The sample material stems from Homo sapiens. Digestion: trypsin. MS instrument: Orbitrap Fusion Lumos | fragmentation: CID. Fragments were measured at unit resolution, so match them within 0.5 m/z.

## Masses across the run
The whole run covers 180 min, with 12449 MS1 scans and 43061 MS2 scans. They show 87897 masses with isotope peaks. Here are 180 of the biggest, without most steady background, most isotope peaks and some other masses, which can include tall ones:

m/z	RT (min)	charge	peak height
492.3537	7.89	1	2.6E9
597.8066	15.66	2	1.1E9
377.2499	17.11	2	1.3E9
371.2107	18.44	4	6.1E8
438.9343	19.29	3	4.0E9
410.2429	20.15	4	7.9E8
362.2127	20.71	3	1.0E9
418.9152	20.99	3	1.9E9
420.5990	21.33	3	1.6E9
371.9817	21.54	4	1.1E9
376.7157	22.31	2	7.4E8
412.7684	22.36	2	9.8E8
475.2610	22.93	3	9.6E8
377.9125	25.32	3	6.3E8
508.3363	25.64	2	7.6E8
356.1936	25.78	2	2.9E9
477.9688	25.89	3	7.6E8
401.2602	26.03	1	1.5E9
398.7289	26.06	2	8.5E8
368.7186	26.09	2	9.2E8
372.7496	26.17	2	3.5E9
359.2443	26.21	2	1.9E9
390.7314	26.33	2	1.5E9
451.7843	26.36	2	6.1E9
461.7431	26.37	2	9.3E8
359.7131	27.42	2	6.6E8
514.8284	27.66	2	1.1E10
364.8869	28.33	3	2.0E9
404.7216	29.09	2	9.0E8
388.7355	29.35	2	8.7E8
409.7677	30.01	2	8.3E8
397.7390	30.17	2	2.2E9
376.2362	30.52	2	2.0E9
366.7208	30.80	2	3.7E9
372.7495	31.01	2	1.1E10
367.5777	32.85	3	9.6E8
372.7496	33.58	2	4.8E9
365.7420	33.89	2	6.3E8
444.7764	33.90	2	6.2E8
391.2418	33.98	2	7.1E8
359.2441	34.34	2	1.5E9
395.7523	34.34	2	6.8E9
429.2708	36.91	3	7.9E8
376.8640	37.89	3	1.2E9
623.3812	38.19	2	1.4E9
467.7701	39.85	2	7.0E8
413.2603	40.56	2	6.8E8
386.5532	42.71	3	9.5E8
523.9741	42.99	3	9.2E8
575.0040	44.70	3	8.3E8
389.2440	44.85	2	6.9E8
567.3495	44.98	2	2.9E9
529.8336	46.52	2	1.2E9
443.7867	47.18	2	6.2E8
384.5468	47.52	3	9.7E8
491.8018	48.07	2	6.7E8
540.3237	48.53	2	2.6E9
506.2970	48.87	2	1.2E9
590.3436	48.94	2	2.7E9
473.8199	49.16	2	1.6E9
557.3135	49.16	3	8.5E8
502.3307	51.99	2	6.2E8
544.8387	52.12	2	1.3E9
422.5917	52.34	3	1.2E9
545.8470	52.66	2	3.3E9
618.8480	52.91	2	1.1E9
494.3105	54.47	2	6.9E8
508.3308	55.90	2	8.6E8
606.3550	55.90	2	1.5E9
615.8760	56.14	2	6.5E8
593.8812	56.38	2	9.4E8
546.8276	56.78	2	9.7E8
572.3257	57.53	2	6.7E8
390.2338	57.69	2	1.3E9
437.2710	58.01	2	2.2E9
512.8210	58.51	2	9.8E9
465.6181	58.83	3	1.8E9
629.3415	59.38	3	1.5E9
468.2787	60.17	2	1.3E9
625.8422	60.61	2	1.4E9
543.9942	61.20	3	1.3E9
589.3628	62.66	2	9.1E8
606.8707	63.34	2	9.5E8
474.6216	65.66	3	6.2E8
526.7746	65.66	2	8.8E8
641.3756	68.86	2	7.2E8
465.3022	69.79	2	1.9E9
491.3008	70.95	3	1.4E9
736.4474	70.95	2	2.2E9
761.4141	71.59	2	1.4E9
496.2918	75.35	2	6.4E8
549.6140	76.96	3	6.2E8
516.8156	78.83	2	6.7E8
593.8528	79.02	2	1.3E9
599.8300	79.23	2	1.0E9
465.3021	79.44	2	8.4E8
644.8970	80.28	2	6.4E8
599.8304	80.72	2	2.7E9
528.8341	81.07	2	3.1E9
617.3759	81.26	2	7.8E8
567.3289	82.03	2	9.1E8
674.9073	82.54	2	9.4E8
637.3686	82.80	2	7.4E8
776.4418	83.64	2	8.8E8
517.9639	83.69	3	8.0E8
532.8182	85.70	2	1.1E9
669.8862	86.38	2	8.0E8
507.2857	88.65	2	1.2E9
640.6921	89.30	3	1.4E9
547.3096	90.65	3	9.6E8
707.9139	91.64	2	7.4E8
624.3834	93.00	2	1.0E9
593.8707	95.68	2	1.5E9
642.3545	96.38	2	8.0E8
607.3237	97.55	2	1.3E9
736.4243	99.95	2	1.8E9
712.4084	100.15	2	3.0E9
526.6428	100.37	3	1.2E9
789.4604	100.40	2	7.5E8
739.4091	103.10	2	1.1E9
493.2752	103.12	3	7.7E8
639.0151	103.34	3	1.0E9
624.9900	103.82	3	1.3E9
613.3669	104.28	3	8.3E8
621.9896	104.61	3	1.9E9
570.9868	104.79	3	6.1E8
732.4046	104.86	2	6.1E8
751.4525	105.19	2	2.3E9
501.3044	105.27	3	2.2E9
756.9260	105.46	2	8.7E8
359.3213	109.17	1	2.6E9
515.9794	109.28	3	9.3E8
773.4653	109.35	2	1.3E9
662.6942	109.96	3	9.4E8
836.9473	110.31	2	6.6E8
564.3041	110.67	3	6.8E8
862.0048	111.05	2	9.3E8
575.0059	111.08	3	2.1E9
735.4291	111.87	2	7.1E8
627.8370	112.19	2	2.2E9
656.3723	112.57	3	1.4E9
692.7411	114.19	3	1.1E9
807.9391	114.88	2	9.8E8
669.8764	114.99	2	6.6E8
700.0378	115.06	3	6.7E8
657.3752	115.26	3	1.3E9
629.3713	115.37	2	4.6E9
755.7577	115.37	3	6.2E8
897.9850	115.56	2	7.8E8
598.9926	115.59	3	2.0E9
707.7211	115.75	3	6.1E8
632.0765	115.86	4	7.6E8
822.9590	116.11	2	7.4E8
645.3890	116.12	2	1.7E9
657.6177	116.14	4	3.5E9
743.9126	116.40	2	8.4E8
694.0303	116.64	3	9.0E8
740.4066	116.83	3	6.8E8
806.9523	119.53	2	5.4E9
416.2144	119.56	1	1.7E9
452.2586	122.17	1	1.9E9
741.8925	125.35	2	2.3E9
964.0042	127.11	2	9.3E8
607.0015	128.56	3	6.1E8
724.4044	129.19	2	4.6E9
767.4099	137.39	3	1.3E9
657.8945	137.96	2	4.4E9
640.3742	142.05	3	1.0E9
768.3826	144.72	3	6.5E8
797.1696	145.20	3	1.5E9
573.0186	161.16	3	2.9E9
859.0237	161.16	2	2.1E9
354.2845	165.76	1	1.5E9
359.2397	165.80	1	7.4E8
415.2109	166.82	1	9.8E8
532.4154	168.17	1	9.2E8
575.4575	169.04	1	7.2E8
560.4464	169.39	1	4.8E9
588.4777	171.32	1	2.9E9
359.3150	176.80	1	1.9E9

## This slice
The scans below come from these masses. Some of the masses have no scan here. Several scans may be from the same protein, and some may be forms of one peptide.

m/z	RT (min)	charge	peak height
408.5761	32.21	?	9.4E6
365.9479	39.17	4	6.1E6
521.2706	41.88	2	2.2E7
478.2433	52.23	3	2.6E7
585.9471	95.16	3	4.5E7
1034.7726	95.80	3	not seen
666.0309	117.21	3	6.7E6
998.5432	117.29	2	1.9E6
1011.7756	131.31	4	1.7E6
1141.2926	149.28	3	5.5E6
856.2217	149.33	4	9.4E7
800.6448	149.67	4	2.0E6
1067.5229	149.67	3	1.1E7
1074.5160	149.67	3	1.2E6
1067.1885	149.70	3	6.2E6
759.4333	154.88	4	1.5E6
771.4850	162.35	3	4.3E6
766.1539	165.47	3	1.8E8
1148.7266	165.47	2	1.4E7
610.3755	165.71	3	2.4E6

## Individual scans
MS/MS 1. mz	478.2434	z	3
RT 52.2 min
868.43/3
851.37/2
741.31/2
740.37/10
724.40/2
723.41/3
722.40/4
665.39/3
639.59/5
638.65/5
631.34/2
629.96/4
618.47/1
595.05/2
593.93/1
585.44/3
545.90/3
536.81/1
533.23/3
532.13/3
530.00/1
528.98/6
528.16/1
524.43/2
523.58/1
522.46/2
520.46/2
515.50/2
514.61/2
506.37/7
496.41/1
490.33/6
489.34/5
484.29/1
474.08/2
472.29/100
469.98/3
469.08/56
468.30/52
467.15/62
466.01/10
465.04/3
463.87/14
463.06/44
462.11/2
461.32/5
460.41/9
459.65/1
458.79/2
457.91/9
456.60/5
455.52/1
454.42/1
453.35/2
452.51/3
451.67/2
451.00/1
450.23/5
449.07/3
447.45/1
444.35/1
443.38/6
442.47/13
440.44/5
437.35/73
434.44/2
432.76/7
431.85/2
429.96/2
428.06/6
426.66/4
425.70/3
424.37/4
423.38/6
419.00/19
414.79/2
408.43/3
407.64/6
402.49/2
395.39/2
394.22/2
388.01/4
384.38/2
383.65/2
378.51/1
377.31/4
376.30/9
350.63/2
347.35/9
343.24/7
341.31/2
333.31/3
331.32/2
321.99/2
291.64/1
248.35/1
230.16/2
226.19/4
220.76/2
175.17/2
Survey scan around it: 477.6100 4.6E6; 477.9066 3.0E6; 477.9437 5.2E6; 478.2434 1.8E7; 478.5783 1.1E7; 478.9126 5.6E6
Assignment: not identified

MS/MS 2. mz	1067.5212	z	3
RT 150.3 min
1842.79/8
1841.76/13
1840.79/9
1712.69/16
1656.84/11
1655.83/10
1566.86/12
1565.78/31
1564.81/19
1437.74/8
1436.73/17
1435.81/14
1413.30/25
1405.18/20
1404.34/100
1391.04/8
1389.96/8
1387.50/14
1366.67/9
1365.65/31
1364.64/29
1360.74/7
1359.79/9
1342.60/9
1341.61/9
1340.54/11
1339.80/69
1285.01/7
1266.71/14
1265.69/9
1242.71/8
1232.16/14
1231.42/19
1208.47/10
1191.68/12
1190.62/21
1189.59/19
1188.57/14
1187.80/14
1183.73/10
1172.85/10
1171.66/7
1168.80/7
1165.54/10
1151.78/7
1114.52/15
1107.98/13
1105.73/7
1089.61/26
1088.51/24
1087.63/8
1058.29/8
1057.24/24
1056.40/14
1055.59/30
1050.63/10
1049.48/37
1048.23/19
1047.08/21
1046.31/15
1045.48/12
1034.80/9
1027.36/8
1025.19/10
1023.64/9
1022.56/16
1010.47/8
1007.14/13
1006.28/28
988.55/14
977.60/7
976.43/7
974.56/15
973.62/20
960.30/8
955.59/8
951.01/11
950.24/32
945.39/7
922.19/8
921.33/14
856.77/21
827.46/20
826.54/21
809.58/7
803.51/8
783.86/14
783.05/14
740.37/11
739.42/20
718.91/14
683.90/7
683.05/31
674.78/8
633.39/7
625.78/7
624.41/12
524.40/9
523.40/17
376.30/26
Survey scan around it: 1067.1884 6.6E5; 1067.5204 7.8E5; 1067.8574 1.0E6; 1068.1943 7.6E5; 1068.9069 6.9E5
Assignment: [TMT6plex]-IYNC[Carbamidomethyl]ELEN[Deamidated]VAEFEGLTDFSDTFK[TMT6plex]
P(correct): 0.55
Competing matches: [TMT6plex]-IYN[Deamidated]C[Carbamidomethyl]ELENVAEFEGLTDFSDTFK[TMT6plex] - 0.20; [TMT6plex]-IYNC[Carbamidomethyl]ELENVAEFEGLTDFSDTFK[TMT6plex] selected as M+1 - 0.10
From: Myoferlin (MYOF, Q9NZM1)
Labelled peaks for the leading candidate:
y1 376.30
y2 523.40
y3 624.41
y4 739.42
y4+i 740.37
b11²⁺ 783.86
y5 826.54
b14²⁺ 950.24
y6-H2O 955.59
y6 973.62
y6+i 974.56
b6 1022.56
b6+i 1023.64
b16²⁺ 1057.24
y7 1088.51
b17-H2O²⁺ 1105.73
b17²⁺ 1114.52
b7 1151.78
y8-H2O 1171.66
y8 1189.59
b8 1266.71
b21²⁺ 1339.80
y10 1359.79
y10+i 1360.74
b9 1365.65
b9+i 1366.67
b22-H2O²⁺ 1404.34
b22²⁺ 1413.30
b10 1436.73
b10+i 1437.74
b11 1565.78
b11+i 1566.86
b12 1712.69
b13 1841.76
b13+i 1842.79

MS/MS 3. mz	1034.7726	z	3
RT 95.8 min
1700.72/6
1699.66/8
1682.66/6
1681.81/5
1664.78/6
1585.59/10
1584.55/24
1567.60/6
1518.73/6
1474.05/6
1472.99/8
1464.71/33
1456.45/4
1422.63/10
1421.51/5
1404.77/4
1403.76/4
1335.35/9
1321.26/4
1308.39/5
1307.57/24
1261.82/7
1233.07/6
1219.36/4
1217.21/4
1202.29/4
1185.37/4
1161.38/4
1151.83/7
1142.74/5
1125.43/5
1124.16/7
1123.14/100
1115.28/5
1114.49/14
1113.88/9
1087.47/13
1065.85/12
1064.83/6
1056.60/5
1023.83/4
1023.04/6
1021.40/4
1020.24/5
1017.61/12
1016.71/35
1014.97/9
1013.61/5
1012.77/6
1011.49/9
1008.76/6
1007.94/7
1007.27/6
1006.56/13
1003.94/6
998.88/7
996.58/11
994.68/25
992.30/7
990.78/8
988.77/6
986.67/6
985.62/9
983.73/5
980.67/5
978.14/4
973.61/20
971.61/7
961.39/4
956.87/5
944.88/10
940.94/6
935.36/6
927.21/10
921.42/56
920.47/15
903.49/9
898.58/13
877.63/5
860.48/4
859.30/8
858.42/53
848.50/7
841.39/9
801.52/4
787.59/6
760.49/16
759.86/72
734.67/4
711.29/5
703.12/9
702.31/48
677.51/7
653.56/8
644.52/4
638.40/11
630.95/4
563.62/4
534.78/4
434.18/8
Assignment: [TMT6plex]-RGAYGGGYGGYDDYNGYNDGYGFGSDR
P(correct): 0.99
From: Heterogeneous nuclear ribonucleoprotein H (HNRNPH1, P31943)
Labelled peaks:
y4 434.18
b9²⁺ 534.78
y6 638.40
b4 677.51
b12²⁺ or y13-H2O²⁺ 702.31
y13²⁺ 711.29
b13²⁺ 759.86
y7 801.52
b7 848.50
y8 858.42
y8+i 859.30
b15²⁺ 898.58
b16²⁺ 927.21
y9 973.61
b8 1011.49
b18²⁺ 1065.85
y10 1087.47
b19²⁺ 1123.14
b21²⁺ 1233.07
y12 1307.57
y12+i 1308.39
b23²⁺ 1335.35
b12 1403.76
b12+i 1404.77
b26²⁺ 1464.71
b13 1518.73
y14-NH3 1567.60
y14 1584.55
y14+i 1585.59
b14-NH3 1664.78
b14 1681.81
y15-NH3 1682.66
y15 1699.66
y15+i 1700.72

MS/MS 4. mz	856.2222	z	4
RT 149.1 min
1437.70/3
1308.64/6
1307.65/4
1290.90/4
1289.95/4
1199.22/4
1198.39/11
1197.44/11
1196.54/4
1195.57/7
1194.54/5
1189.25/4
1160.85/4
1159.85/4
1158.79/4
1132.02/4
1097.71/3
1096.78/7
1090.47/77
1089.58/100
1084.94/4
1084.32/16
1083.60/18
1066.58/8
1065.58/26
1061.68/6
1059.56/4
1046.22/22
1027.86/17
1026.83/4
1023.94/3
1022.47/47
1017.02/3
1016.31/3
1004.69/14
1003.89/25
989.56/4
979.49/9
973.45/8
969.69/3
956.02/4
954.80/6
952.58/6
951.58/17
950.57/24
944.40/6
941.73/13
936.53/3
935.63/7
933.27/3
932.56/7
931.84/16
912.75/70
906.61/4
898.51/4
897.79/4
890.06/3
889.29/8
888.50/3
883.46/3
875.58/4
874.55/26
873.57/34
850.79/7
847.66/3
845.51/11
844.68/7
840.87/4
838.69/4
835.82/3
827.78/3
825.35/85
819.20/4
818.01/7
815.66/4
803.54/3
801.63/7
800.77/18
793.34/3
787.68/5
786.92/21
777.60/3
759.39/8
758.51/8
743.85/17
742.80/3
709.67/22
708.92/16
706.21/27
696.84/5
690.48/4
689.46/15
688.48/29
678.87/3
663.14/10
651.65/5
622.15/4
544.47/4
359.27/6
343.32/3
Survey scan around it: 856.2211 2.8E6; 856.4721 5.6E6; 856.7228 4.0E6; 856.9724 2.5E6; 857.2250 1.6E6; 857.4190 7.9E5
Assignment: [TMT6plex]-LNTAEDAK[TMT6plex]DVIK[TMT6plex]EIEDFDSLEALR
P(correct): 0.99
From: Ran GTPase-activating protein 1 (RANGAP1, P46060)
Labelled peaks:
b1 343.32
y3 359.27
b12³⁺ 663.14
y6 688.48
y6+i 689.46
b9²⁺ 708.92
b14³⁺ 743.85
b5 758.51
b15³⁺ 786.92
y7 803.54
a6 845.51
b6 873.57
y8-H2O 932.56
y8 950.57
y8+i 951.58
y15²⁺ 1003.89
y9 1065.58
y9+i 1066.58
b23³⁺ 1083.60
y10 1194.54
y11 1307.65

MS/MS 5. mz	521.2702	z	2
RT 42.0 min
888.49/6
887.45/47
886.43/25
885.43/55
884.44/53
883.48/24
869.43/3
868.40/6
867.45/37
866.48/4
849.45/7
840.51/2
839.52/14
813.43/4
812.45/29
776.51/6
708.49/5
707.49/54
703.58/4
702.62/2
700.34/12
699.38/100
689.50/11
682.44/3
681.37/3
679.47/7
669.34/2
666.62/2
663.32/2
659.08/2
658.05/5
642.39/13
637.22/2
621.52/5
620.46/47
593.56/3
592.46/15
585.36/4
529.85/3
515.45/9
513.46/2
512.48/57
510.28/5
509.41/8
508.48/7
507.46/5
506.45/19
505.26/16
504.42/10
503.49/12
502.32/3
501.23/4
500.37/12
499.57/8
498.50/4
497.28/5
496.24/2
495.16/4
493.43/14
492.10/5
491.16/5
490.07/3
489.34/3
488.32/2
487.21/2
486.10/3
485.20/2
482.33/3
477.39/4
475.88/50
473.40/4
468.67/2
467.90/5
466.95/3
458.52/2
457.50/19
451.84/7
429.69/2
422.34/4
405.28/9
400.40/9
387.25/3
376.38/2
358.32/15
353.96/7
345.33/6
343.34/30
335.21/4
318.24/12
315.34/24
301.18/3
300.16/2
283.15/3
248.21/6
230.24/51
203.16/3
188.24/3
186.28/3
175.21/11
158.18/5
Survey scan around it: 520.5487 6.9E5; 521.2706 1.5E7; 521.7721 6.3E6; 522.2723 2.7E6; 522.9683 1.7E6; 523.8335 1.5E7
Assignment: [TMT6plex]-IGGYSC[Carbamidomethyl]R
P(correct): 0.99
From: Neurogenic locus notch homolog protein 2 (NOTCH2, Q04721)
Labelled peaks:
y1-NH3 158.18
y1 175.21
a1 315.34
y2-NH3 318.24
y2 335.21
b1 343.34
b2 400.40
y3-NH3 405.28
y3 422.34
b3 457.50
b3+i 458.52
p-H2O²⁺ 512.48
y4 585.36
a4 592.46
b4 620.46
b4+i 621.52
y5 642.39
y6-H2O 681.37
b5-H2O 689.50
y6 699.38
y6+i 700.34
b5 707.49
b5+i 708.49
a6 839.52
b6-H2O 849.45
b6 867.45
b6+i 868.40

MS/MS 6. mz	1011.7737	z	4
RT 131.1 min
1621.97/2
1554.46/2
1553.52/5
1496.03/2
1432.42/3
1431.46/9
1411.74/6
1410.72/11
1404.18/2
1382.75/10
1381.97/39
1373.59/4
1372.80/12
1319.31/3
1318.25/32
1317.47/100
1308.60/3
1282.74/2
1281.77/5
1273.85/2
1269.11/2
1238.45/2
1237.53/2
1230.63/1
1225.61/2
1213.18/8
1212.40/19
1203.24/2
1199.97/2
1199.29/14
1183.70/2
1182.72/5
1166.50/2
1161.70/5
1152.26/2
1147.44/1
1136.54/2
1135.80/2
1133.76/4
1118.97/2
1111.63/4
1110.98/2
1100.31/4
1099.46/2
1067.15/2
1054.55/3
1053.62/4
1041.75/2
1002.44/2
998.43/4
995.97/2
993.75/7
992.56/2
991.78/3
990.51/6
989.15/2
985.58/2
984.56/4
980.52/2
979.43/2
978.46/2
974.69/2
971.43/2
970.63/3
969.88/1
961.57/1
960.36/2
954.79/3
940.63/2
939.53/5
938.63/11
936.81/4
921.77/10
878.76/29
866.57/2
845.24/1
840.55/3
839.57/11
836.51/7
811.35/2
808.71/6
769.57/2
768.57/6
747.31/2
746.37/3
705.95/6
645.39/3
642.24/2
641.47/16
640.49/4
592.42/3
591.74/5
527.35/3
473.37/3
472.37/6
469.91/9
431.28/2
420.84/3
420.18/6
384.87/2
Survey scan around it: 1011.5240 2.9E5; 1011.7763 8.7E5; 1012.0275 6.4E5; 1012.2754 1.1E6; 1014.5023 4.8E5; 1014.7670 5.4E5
Assignment: [TMT6plex]-IEPAQAVDEVEPLPEDYYTRPVN[Deamidated]LTEVTTLQQR
P(correct): 0.50
Competing matches: [TMT6plex]-IEPAQAVDEVEPLPEDYYTRPVNLTEVTTLQQR selected as M+1 - 0.35
From: Dynactin subunit 4 (DCTN4, Q9UJW0), if the peptide is right
Labelled peaks for the leading candidate:
b7²⁺ 469.91
b2 472.37
b4 640.49
b10²⁺ 641.47
y5 645.39
b5 768.57
b5+i 769.57
b6 839.57
b6+i 840.55
y22³⁺ or y15²⁺ 878.76
y23³⁺ or b7-NH3 921.77
b7 938.63
b7+i 939.53
b8 1053.62
b8+i 1054.55
b9 1182.72
b9+i 1183.70
y20²⁺ 1212.40
b10 1281.77
b10+i 1282.74
y22²⁺ 1317.47
y23²⁺ 1381.97
b11 1410.72
b11+i 1411.74

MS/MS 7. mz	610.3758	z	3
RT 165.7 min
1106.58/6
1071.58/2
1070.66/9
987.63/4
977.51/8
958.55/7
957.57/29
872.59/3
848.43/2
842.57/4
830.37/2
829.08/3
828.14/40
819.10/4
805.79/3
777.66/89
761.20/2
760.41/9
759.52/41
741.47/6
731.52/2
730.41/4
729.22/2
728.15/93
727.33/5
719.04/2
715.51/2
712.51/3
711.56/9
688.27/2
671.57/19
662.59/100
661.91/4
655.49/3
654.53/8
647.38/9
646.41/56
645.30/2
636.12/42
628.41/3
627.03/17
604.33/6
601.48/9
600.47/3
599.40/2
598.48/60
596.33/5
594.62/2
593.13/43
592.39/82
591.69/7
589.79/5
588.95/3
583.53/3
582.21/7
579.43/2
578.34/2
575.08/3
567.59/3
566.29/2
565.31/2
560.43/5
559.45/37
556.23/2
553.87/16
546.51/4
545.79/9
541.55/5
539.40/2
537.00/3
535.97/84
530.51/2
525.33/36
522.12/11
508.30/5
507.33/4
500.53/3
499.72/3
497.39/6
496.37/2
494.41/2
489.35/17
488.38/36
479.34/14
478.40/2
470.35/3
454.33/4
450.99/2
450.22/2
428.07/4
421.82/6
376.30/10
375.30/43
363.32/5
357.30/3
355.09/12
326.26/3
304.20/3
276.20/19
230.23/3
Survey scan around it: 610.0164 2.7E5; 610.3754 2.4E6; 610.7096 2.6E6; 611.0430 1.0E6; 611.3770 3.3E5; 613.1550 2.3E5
Assignment: [TMT6plex]-VVLLGMDILSALVTR
P(correct): 0.99
From: CLIP-associating protein 1 (CLASP1, Q7Z460)
Labelled peaks:
y2 276.20
y3-H2O 357.30
y3 375.30
y3+i 376.30
b7²⁺ 479.34
y4 488.38
y9²⁺ 494.41
b8²⁺ 535.97
y5 559.45
y5+i 560.43
b9²⁺ 592.39
b10-H2O²⁺ 627.03
y6-H2O 628.41
b10²⁺ 636.12
y6 646.41
y6+i 647.38
b4 654.53
b4+i 655.49
b11-H2O²⁺ 662.59
b11²⁺ 671.57
b5 711.56
b5+i 712.51
b12²⁺ 728.15
y7 759.52
y7+i 760.41
b13²⁺ 777.66
b14²⁺ 828.14
b6 842.57
y8 872.59
b7 957.57
b7+i 958.55
y9 987.63
b8 1070.66
b8+i 1071.58

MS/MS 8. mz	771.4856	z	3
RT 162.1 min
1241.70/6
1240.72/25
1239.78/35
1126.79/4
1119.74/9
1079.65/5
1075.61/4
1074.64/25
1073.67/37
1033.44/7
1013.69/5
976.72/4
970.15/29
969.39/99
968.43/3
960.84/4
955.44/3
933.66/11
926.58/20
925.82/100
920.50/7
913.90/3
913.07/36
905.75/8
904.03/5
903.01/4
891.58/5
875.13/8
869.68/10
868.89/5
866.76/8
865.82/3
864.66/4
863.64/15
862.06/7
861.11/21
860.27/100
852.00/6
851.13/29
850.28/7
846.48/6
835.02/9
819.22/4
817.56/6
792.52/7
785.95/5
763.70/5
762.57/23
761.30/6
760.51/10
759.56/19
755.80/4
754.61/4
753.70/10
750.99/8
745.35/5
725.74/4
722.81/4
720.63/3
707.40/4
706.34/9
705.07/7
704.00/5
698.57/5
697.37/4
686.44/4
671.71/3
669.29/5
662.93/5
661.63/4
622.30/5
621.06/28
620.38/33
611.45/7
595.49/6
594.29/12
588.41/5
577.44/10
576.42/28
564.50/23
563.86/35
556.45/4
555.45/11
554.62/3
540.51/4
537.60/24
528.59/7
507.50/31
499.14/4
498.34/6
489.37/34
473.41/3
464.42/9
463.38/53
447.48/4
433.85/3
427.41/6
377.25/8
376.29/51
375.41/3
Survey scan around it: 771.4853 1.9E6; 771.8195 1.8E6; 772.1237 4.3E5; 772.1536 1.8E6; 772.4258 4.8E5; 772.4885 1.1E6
Assignment: [TMT6plex]-LIVPTIM[Oxidation]LLPLTWLSK[TMT6plex]
P(correct): 0.99
From: NADH-ubiquinone oxidoreductase chain 4 (MT-ND4, P03905)
Labelled peaks:
y1 376.29
y1+i 377.25
y2 463.38
y2+i 464.42
b7²⁺ 507.50
y7²⁺ 537.60
b3 555.45
b3+i 556.45
b8²⁺ 563.86
y3 576.42
y3+i 577.44
y8²⁺ 594.29
b9²⁺ 620.38
y4 762.57
y4+i 763.70
y5-NH3 846.48
b13-H2O²⁺ 860.27
y5 863.64
y5+i 864.66
b6 866.76
b14²⁺ 925.82
b15²⁺ 969.39
b7 1013.69
y7 1073.67
y7+i 1074.64
b8 1126.79
b9 1239.78
b9+i 1240.72

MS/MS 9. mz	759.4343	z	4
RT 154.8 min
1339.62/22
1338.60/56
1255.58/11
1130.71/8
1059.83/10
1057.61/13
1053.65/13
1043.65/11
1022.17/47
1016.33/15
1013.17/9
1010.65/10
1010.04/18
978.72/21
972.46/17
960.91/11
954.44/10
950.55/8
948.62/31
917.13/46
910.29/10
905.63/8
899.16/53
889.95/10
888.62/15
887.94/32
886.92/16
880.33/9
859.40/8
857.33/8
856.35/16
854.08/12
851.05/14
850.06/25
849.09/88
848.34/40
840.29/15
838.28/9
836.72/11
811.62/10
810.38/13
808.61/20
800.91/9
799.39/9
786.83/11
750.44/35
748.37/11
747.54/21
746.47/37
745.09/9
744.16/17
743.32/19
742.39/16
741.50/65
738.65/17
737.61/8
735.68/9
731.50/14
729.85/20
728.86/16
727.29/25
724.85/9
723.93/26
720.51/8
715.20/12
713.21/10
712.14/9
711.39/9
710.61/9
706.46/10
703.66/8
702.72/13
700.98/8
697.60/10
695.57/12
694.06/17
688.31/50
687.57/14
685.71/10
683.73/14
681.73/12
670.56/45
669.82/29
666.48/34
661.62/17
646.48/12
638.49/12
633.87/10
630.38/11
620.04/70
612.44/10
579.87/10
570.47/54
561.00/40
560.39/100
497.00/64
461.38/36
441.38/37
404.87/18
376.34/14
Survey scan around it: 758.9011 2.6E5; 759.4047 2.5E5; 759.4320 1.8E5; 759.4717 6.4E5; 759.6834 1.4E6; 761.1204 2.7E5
Assignment: [TMT6plex]-ALAPLLLAFVTK[TMT6plex]PNSALESC[Carbamidomethyl]SFAR
P(correct): 0.99
From: Ran GTPase-activating protein 1 (RANGAP1, P46060)
Labelled peaks:
y12²⁺ 669.82
b5 695.57
y6 727.29
b6 808.61
y13²⁺ 848.34
y7 856.35
y7+i 857.33
y14²⁺ 899.16
y15²⁺ 948.62
y16²⁺ 1022.17
y17²⁺ 1057.61
y12 1338.60
y12+i 1339.62

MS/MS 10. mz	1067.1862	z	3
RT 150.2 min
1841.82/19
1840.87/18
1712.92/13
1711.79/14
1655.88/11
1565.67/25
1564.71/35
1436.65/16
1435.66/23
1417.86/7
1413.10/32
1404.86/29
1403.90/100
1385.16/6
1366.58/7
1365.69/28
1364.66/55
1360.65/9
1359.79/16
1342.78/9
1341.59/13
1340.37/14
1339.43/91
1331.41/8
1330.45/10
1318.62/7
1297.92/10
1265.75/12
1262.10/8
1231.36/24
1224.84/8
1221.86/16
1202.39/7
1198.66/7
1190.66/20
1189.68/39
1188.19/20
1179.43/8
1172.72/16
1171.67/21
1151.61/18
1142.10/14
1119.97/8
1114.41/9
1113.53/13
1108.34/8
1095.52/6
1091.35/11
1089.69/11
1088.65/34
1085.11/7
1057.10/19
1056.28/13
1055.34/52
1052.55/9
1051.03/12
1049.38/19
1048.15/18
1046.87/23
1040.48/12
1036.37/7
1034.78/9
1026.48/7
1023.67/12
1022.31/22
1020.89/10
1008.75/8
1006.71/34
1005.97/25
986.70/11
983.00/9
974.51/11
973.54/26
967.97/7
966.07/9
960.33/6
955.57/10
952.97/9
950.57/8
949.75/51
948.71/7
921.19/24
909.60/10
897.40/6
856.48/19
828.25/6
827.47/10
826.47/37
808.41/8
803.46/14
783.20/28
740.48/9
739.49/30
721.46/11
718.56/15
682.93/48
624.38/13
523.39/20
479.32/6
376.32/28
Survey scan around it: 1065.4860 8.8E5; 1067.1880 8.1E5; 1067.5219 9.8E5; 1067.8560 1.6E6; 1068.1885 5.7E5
Assignment: [TMT6plex]-IYNC[Carbamidomethyl]ELENVAEFEGLTDFSDTFK[TMT6plex]
P(correct): 0.99
From: Myoferlin (MYOF, Q9NZM1)
Labelled peaks:
y1 376.32
y2 523.39
y3 624.38
b9²⁺ 682.93
y4-H2O 721.46
y4 739.49
y4+i 740.48
b11²⁺ 783.20
y5-H2O 808.41
y5 826.47
y5+i 827.47
b12²⁺ 856.48
b5 or y14-H2O²⁺ 909.60
b13²⁺ 921.19
b14²⁺ 949.75
y6-H2O 955.57
y15²⁺ 967.97
y6 973.54
y6+i 974.51
b15²⁺ 1005.97
y7 1088.65
b7 1151.61
y8-H2O 1171.67
y8-H2O+i 1172.72
y8 1189.68
y8+i 1190.66
b19²⁺ 1231.36
b8 1265.75
b21²⁺ 1339.43
y10 1359.79
y10+i 1360.65
b9 1364.66
b9+i 1365.69
b22-H2O²⁺ 1403.90
b22²⁺ 1413.10
b10-H2O 1417.86
b10 1435.66
b10+i 1436.65
b11 1564.71
b11+i 1565.67
b12 1711.79
b12+i 1712.92
b13 1840.87
b13+i 1841.82

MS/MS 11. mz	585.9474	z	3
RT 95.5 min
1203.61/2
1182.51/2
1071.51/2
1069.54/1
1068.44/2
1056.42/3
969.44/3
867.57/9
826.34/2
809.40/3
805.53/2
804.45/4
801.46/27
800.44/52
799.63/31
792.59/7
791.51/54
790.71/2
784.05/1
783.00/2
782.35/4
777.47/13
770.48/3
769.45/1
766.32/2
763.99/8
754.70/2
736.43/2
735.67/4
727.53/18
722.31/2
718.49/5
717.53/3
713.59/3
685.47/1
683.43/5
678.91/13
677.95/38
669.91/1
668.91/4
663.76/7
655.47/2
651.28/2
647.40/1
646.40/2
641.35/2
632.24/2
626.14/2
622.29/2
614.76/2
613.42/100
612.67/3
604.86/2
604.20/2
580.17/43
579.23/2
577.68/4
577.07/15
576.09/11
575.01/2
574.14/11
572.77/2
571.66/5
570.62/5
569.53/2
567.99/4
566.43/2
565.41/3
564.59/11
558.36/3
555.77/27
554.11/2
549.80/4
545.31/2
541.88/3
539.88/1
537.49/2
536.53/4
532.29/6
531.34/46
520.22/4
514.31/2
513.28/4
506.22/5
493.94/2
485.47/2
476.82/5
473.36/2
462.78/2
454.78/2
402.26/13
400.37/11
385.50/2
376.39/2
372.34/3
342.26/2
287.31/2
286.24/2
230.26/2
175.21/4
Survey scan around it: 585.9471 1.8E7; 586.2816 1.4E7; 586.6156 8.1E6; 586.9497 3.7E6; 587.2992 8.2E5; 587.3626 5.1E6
Assignment: no reliable match

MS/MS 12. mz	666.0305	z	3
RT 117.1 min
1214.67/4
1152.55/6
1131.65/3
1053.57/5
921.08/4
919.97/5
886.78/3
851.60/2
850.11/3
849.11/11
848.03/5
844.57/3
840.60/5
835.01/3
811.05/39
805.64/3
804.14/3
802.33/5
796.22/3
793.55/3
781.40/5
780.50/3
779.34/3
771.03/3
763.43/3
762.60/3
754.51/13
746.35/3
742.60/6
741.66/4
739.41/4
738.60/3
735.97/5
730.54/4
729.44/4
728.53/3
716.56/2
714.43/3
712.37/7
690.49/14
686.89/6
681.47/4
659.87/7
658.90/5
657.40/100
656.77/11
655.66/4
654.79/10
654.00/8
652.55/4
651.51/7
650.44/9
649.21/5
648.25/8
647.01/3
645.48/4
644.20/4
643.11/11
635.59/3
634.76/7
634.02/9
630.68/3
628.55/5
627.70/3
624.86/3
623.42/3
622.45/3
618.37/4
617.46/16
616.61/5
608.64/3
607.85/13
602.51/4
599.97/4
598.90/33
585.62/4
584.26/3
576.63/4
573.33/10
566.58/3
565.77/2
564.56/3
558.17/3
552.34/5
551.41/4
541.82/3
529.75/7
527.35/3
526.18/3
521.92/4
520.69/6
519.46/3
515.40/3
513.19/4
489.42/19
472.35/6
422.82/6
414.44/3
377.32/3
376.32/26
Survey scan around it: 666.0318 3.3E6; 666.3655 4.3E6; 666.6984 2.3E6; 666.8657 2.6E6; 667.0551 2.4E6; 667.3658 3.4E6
Assignment: NANPEWNQVVNLQIK[TMT6plex]
P(correct): 0.99
From: Myoferlin (MYOF, Q9NZM1)
Labelled peaks:
y1 376.32
y1+i 377.32
y2 489.42
b5 526.18
y3 617.46
y3+i 618.37
b11²⁺ 634.02
y9²⁺ 643.11
b12²⁺ 690.49
b6 712.37
b13²⁺ 754.51
b14²⁺ 811.05
y5 844.57
y12²⁺ 849.11
b9 1053.57
b10 1152.55

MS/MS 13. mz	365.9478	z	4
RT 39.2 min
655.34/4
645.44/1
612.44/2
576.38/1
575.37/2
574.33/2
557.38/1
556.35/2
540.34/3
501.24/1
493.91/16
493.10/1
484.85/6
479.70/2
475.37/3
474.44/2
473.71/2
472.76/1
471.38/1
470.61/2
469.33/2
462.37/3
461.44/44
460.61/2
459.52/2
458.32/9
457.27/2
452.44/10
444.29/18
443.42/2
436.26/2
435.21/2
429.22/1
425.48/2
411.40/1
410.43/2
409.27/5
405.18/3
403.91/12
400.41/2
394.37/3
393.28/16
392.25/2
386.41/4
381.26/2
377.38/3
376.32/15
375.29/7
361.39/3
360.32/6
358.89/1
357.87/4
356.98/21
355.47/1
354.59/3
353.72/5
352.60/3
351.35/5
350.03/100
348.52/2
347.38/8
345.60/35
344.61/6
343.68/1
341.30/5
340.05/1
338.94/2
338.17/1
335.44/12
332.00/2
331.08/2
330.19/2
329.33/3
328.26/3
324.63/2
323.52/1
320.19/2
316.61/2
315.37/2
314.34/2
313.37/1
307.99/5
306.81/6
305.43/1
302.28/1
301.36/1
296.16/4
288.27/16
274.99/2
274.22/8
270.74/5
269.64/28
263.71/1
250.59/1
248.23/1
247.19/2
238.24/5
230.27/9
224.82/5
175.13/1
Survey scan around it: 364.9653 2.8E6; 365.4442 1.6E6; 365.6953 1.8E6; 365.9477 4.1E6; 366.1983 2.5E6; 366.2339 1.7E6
Assignment: [TMT6plex]-YM[Oxidation]DGHHVK[TMT6plex]
P(correct): 0.99
From: Mitochondrial import inner membrane translocase subunit TIM50 (TIMM50, Q3ZCQ8)
Labelled peaks:
y5³⁺ 269.64
b4²⁺ or y7³⁺ 356.98
y1 376.32
y1+i 377.38
b1 393.28
b1+i 394.37
y5²⁺ 403.91
y6-H2O²⁺ 452.44
y2-NH3 458.32
y2-NH3+i 459.52
y6²⁺ 461.44
y2 475.37
b6²⁺ 493.91
b2 540.34
b3 655.34

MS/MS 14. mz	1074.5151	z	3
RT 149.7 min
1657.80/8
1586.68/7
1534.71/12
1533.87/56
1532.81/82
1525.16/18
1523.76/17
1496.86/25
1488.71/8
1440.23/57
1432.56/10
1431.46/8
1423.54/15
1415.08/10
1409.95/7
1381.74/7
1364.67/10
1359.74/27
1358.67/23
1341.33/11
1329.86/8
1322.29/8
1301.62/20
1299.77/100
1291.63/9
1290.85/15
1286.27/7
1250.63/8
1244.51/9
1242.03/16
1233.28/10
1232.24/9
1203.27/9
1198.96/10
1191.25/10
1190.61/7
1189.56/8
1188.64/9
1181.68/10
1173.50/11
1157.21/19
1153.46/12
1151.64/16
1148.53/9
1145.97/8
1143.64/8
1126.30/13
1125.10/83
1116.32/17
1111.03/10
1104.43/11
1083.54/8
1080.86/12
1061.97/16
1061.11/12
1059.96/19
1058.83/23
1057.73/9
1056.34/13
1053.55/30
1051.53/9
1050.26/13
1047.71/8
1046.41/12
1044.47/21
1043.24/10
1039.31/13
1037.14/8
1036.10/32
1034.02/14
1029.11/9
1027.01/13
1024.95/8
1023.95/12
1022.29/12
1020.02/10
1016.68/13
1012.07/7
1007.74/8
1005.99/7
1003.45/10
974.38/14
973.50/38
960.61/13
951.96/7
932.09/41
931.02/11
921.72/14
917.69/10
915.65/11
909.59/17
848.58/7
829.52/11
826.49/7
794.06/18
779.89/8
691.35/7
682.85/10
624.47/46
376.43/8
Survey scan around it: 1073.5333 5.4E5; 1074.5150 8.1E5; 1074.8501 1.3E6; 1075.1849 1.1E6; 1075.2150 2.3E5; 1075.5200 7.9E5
Against scan 10, this peptide measures about 21.99 Da heavier. The peaks in common include that scan's b7, b9, y1, y3, y5, y6 and y10. Moved by the same mass, divided by the ion's charge: scan 10's b13²⁺ to 932.09, b14²⁺ to 960.61.
Assignment: [TMT6plex]-IYNC[Carbamidomethyl]ELENVAEFEGLTDFSDTFK[TMT6plex], carrying a sodium ion in place of a proton (+21.982 Da) at an undetermined site
P(correct): 0.90
From: Myoferlin (MYOF, Q9NZM1)
Labelled peaks:
y1 376.43
y3 624.47
y5 826.49
y12²⁺ 829.52
b5 909.59
b13²⁺ 932.09
b14²⁺ 960.61
y6 973.50
y6+i 974.38
y16²⁺ 1036.10
b17-H2O²⁺ 1116.32
b17²⁺ 1125.10
b7 1151.64
y18²⁺ 1157.21
b18²⁺ 1198.96
b19-H2O²⁺ 1233.28
b20-H2O²⁺ 1290.85
b20²⁺ 1299.77
y20²⁺ 1301.62
b21-H2O²⁺ 1341.33
y21²⁺ 1358.67
y10 1359.74
b9 1364.67
y22²⁺ 1440.23
y12 1657.80

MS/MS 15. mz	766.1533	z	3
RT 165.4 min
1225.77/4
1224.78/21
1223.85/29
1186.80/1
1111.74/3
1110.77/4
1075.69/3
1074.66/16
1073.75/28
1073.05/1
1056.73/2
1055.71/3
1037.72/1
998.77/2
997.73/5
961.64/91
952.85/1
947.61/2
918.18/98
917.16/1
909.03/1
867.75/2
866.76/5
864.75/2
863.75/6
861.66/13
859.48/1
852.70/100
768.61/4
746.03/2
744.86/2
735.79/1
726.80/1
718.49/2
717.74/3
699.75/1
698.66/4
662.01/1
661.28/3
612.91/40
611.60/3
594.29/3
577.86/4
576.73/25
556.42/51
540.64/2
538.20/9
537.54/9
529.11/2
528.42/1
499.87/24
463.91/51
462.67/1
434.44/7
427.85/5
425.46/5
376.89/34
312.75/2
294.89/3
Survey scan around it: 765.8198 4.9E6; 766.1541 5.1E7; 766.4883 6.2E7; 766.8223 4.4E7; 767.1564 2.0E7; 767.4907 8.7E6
Compared with scan 8, this peptide measures about 16.00 Da lighter. Shared peaks include that scan's b6, y3, y5, y7 and y8²⁺. Shifted by that mass: that scan's b7 to 997.73, b8 to 1110.77, b9 to 1223.85.
Assignment: [TMT6plex]-LIVPTIMLLPLTWLSK[TMT6plex]
P(correct): 0.90
From: NADH-ubiquinone oxidoreductase chain 4 (MT-ND4, P03905)
Labelled peaks:
b3-H2O or y7²⁺ 537.54
y3 576.73
y3+i 577.86
y8²⁺ 594.29
b10²⁺ 661.28
b11²⁺ 717.74
y5 863.75
y5+i 864.75
b6 866.76
b6+i 867.75
b7 997.73
b7+i 998.77
y7-H2O 1055.71
y7 1073.75
y7+i 1074.66
b8 1110.77
b8+i 1111.74
b9 1223.85
b9+i 1224.78

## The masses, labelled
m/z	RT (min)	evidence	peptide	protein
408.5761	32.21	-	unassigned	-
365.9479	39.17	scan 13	[TMT6plex]-YM[Oxidation]DGHHVK[TMT6plex]	TIMM50
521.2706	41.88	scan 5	[TMT6plex]-IGGYSC[Carbamidomethyl]R	NOTCH2
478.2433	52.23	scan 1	unassigned	-
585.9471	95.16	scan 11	unassigned	-
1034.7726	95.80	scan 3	[TMT6plex]-RGAYGGGYGGYDDYNGYNDGYGFGSDR	HNRNPH1
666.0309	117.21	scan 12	NANPEWNQVVNLQIK[TMT6plex]	MYOF
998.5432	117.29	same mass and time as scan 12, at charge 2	NANPEWNQVVNLQIK[TMT6plex]	MYOF
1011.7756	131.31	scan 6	[TMT6plex]-IEPAQAVDEVEPLPEDYYTRPVN[Deamidated]LTEVTTLQQR (only a guess)	DCTN4, if the peptide is right
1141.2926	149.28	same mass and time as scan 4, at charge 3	[TMT6plex]-LNTAEDAK[TMT6plex]DVIK[TMT6plex]EIEDFDSLEALR	RANGAP1
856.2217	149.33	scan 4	[TMT6plex]-LNTAEDAK[TMT6plex]DVIK[TMT6plex]EIEDFDSLEALR	RANGAP1
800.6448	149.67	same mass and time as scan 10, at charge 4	[TMT6plex]-IYNC[Carbamidomethyl]ELENVAEFEGLTDFSDTFK[TMT6plex]	MYOF
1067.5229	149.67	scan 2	[TMT6plex]-IYNC[Carbamidomethyl]ELEN[Deamidated]VAEFEGLTDFSDTFK[TMT6plex] (modification uncertain)	MYOF
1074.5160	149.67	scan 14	[TMT6plex]-IYNC[Carbamidomethyl]ELENVAEFEGLTDFSDTFK[TMT6plex], carrying a sodium ion in place of a proton (+21.982 Da) at an undetermined site	MYOF
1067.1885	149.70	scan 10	[TMT6plex]-IYNC[Carbamidomethyl]ELENVAEFEGLTDFSDTFK[TMT6plex]	MYOF
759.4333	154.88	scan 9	[TMT6plex]-ALAPLLLAFVTK[TMT6plex]PNSALESC[Carbamidomethyl]SFAR	RANGAP1
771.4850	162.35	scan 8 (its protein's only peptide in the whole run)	[TMT6plex]-LIVPTIM[Oxidation]LLPLTWLSK[TMT6plex]	MT-ND4 (rests on one peptide)
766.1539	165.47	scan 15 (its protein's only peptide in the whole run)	[TMT6plex]-LIVPTIMLLPLTWLSK[TMT6plex]	MT-ND4 (rests on one peptide)
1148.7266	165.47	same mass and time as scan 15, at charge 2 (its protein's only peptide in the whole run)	[TMT6plex]-LIVPTIMLLPLTWLSK[TMT6plex]	MT-ND4 (rests on one peptide)
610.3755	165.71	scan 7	[TMT6plex]-VVLLGMDILSALVTR	CLASP1

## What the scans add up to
- Scans 2, 10, 12 and 14: 2 peptides of Myoferlin (MYOF, Q9NZM1). These scans cover residues 416-430 and 1480-1502 of its 2061 residues.
- Scans 4 and 9: 2 peptides of Ran GTPase-activating protein 1 (RANGAP1, P46060). These scans cover residues 32-55 and 554-577 of its 587 residues.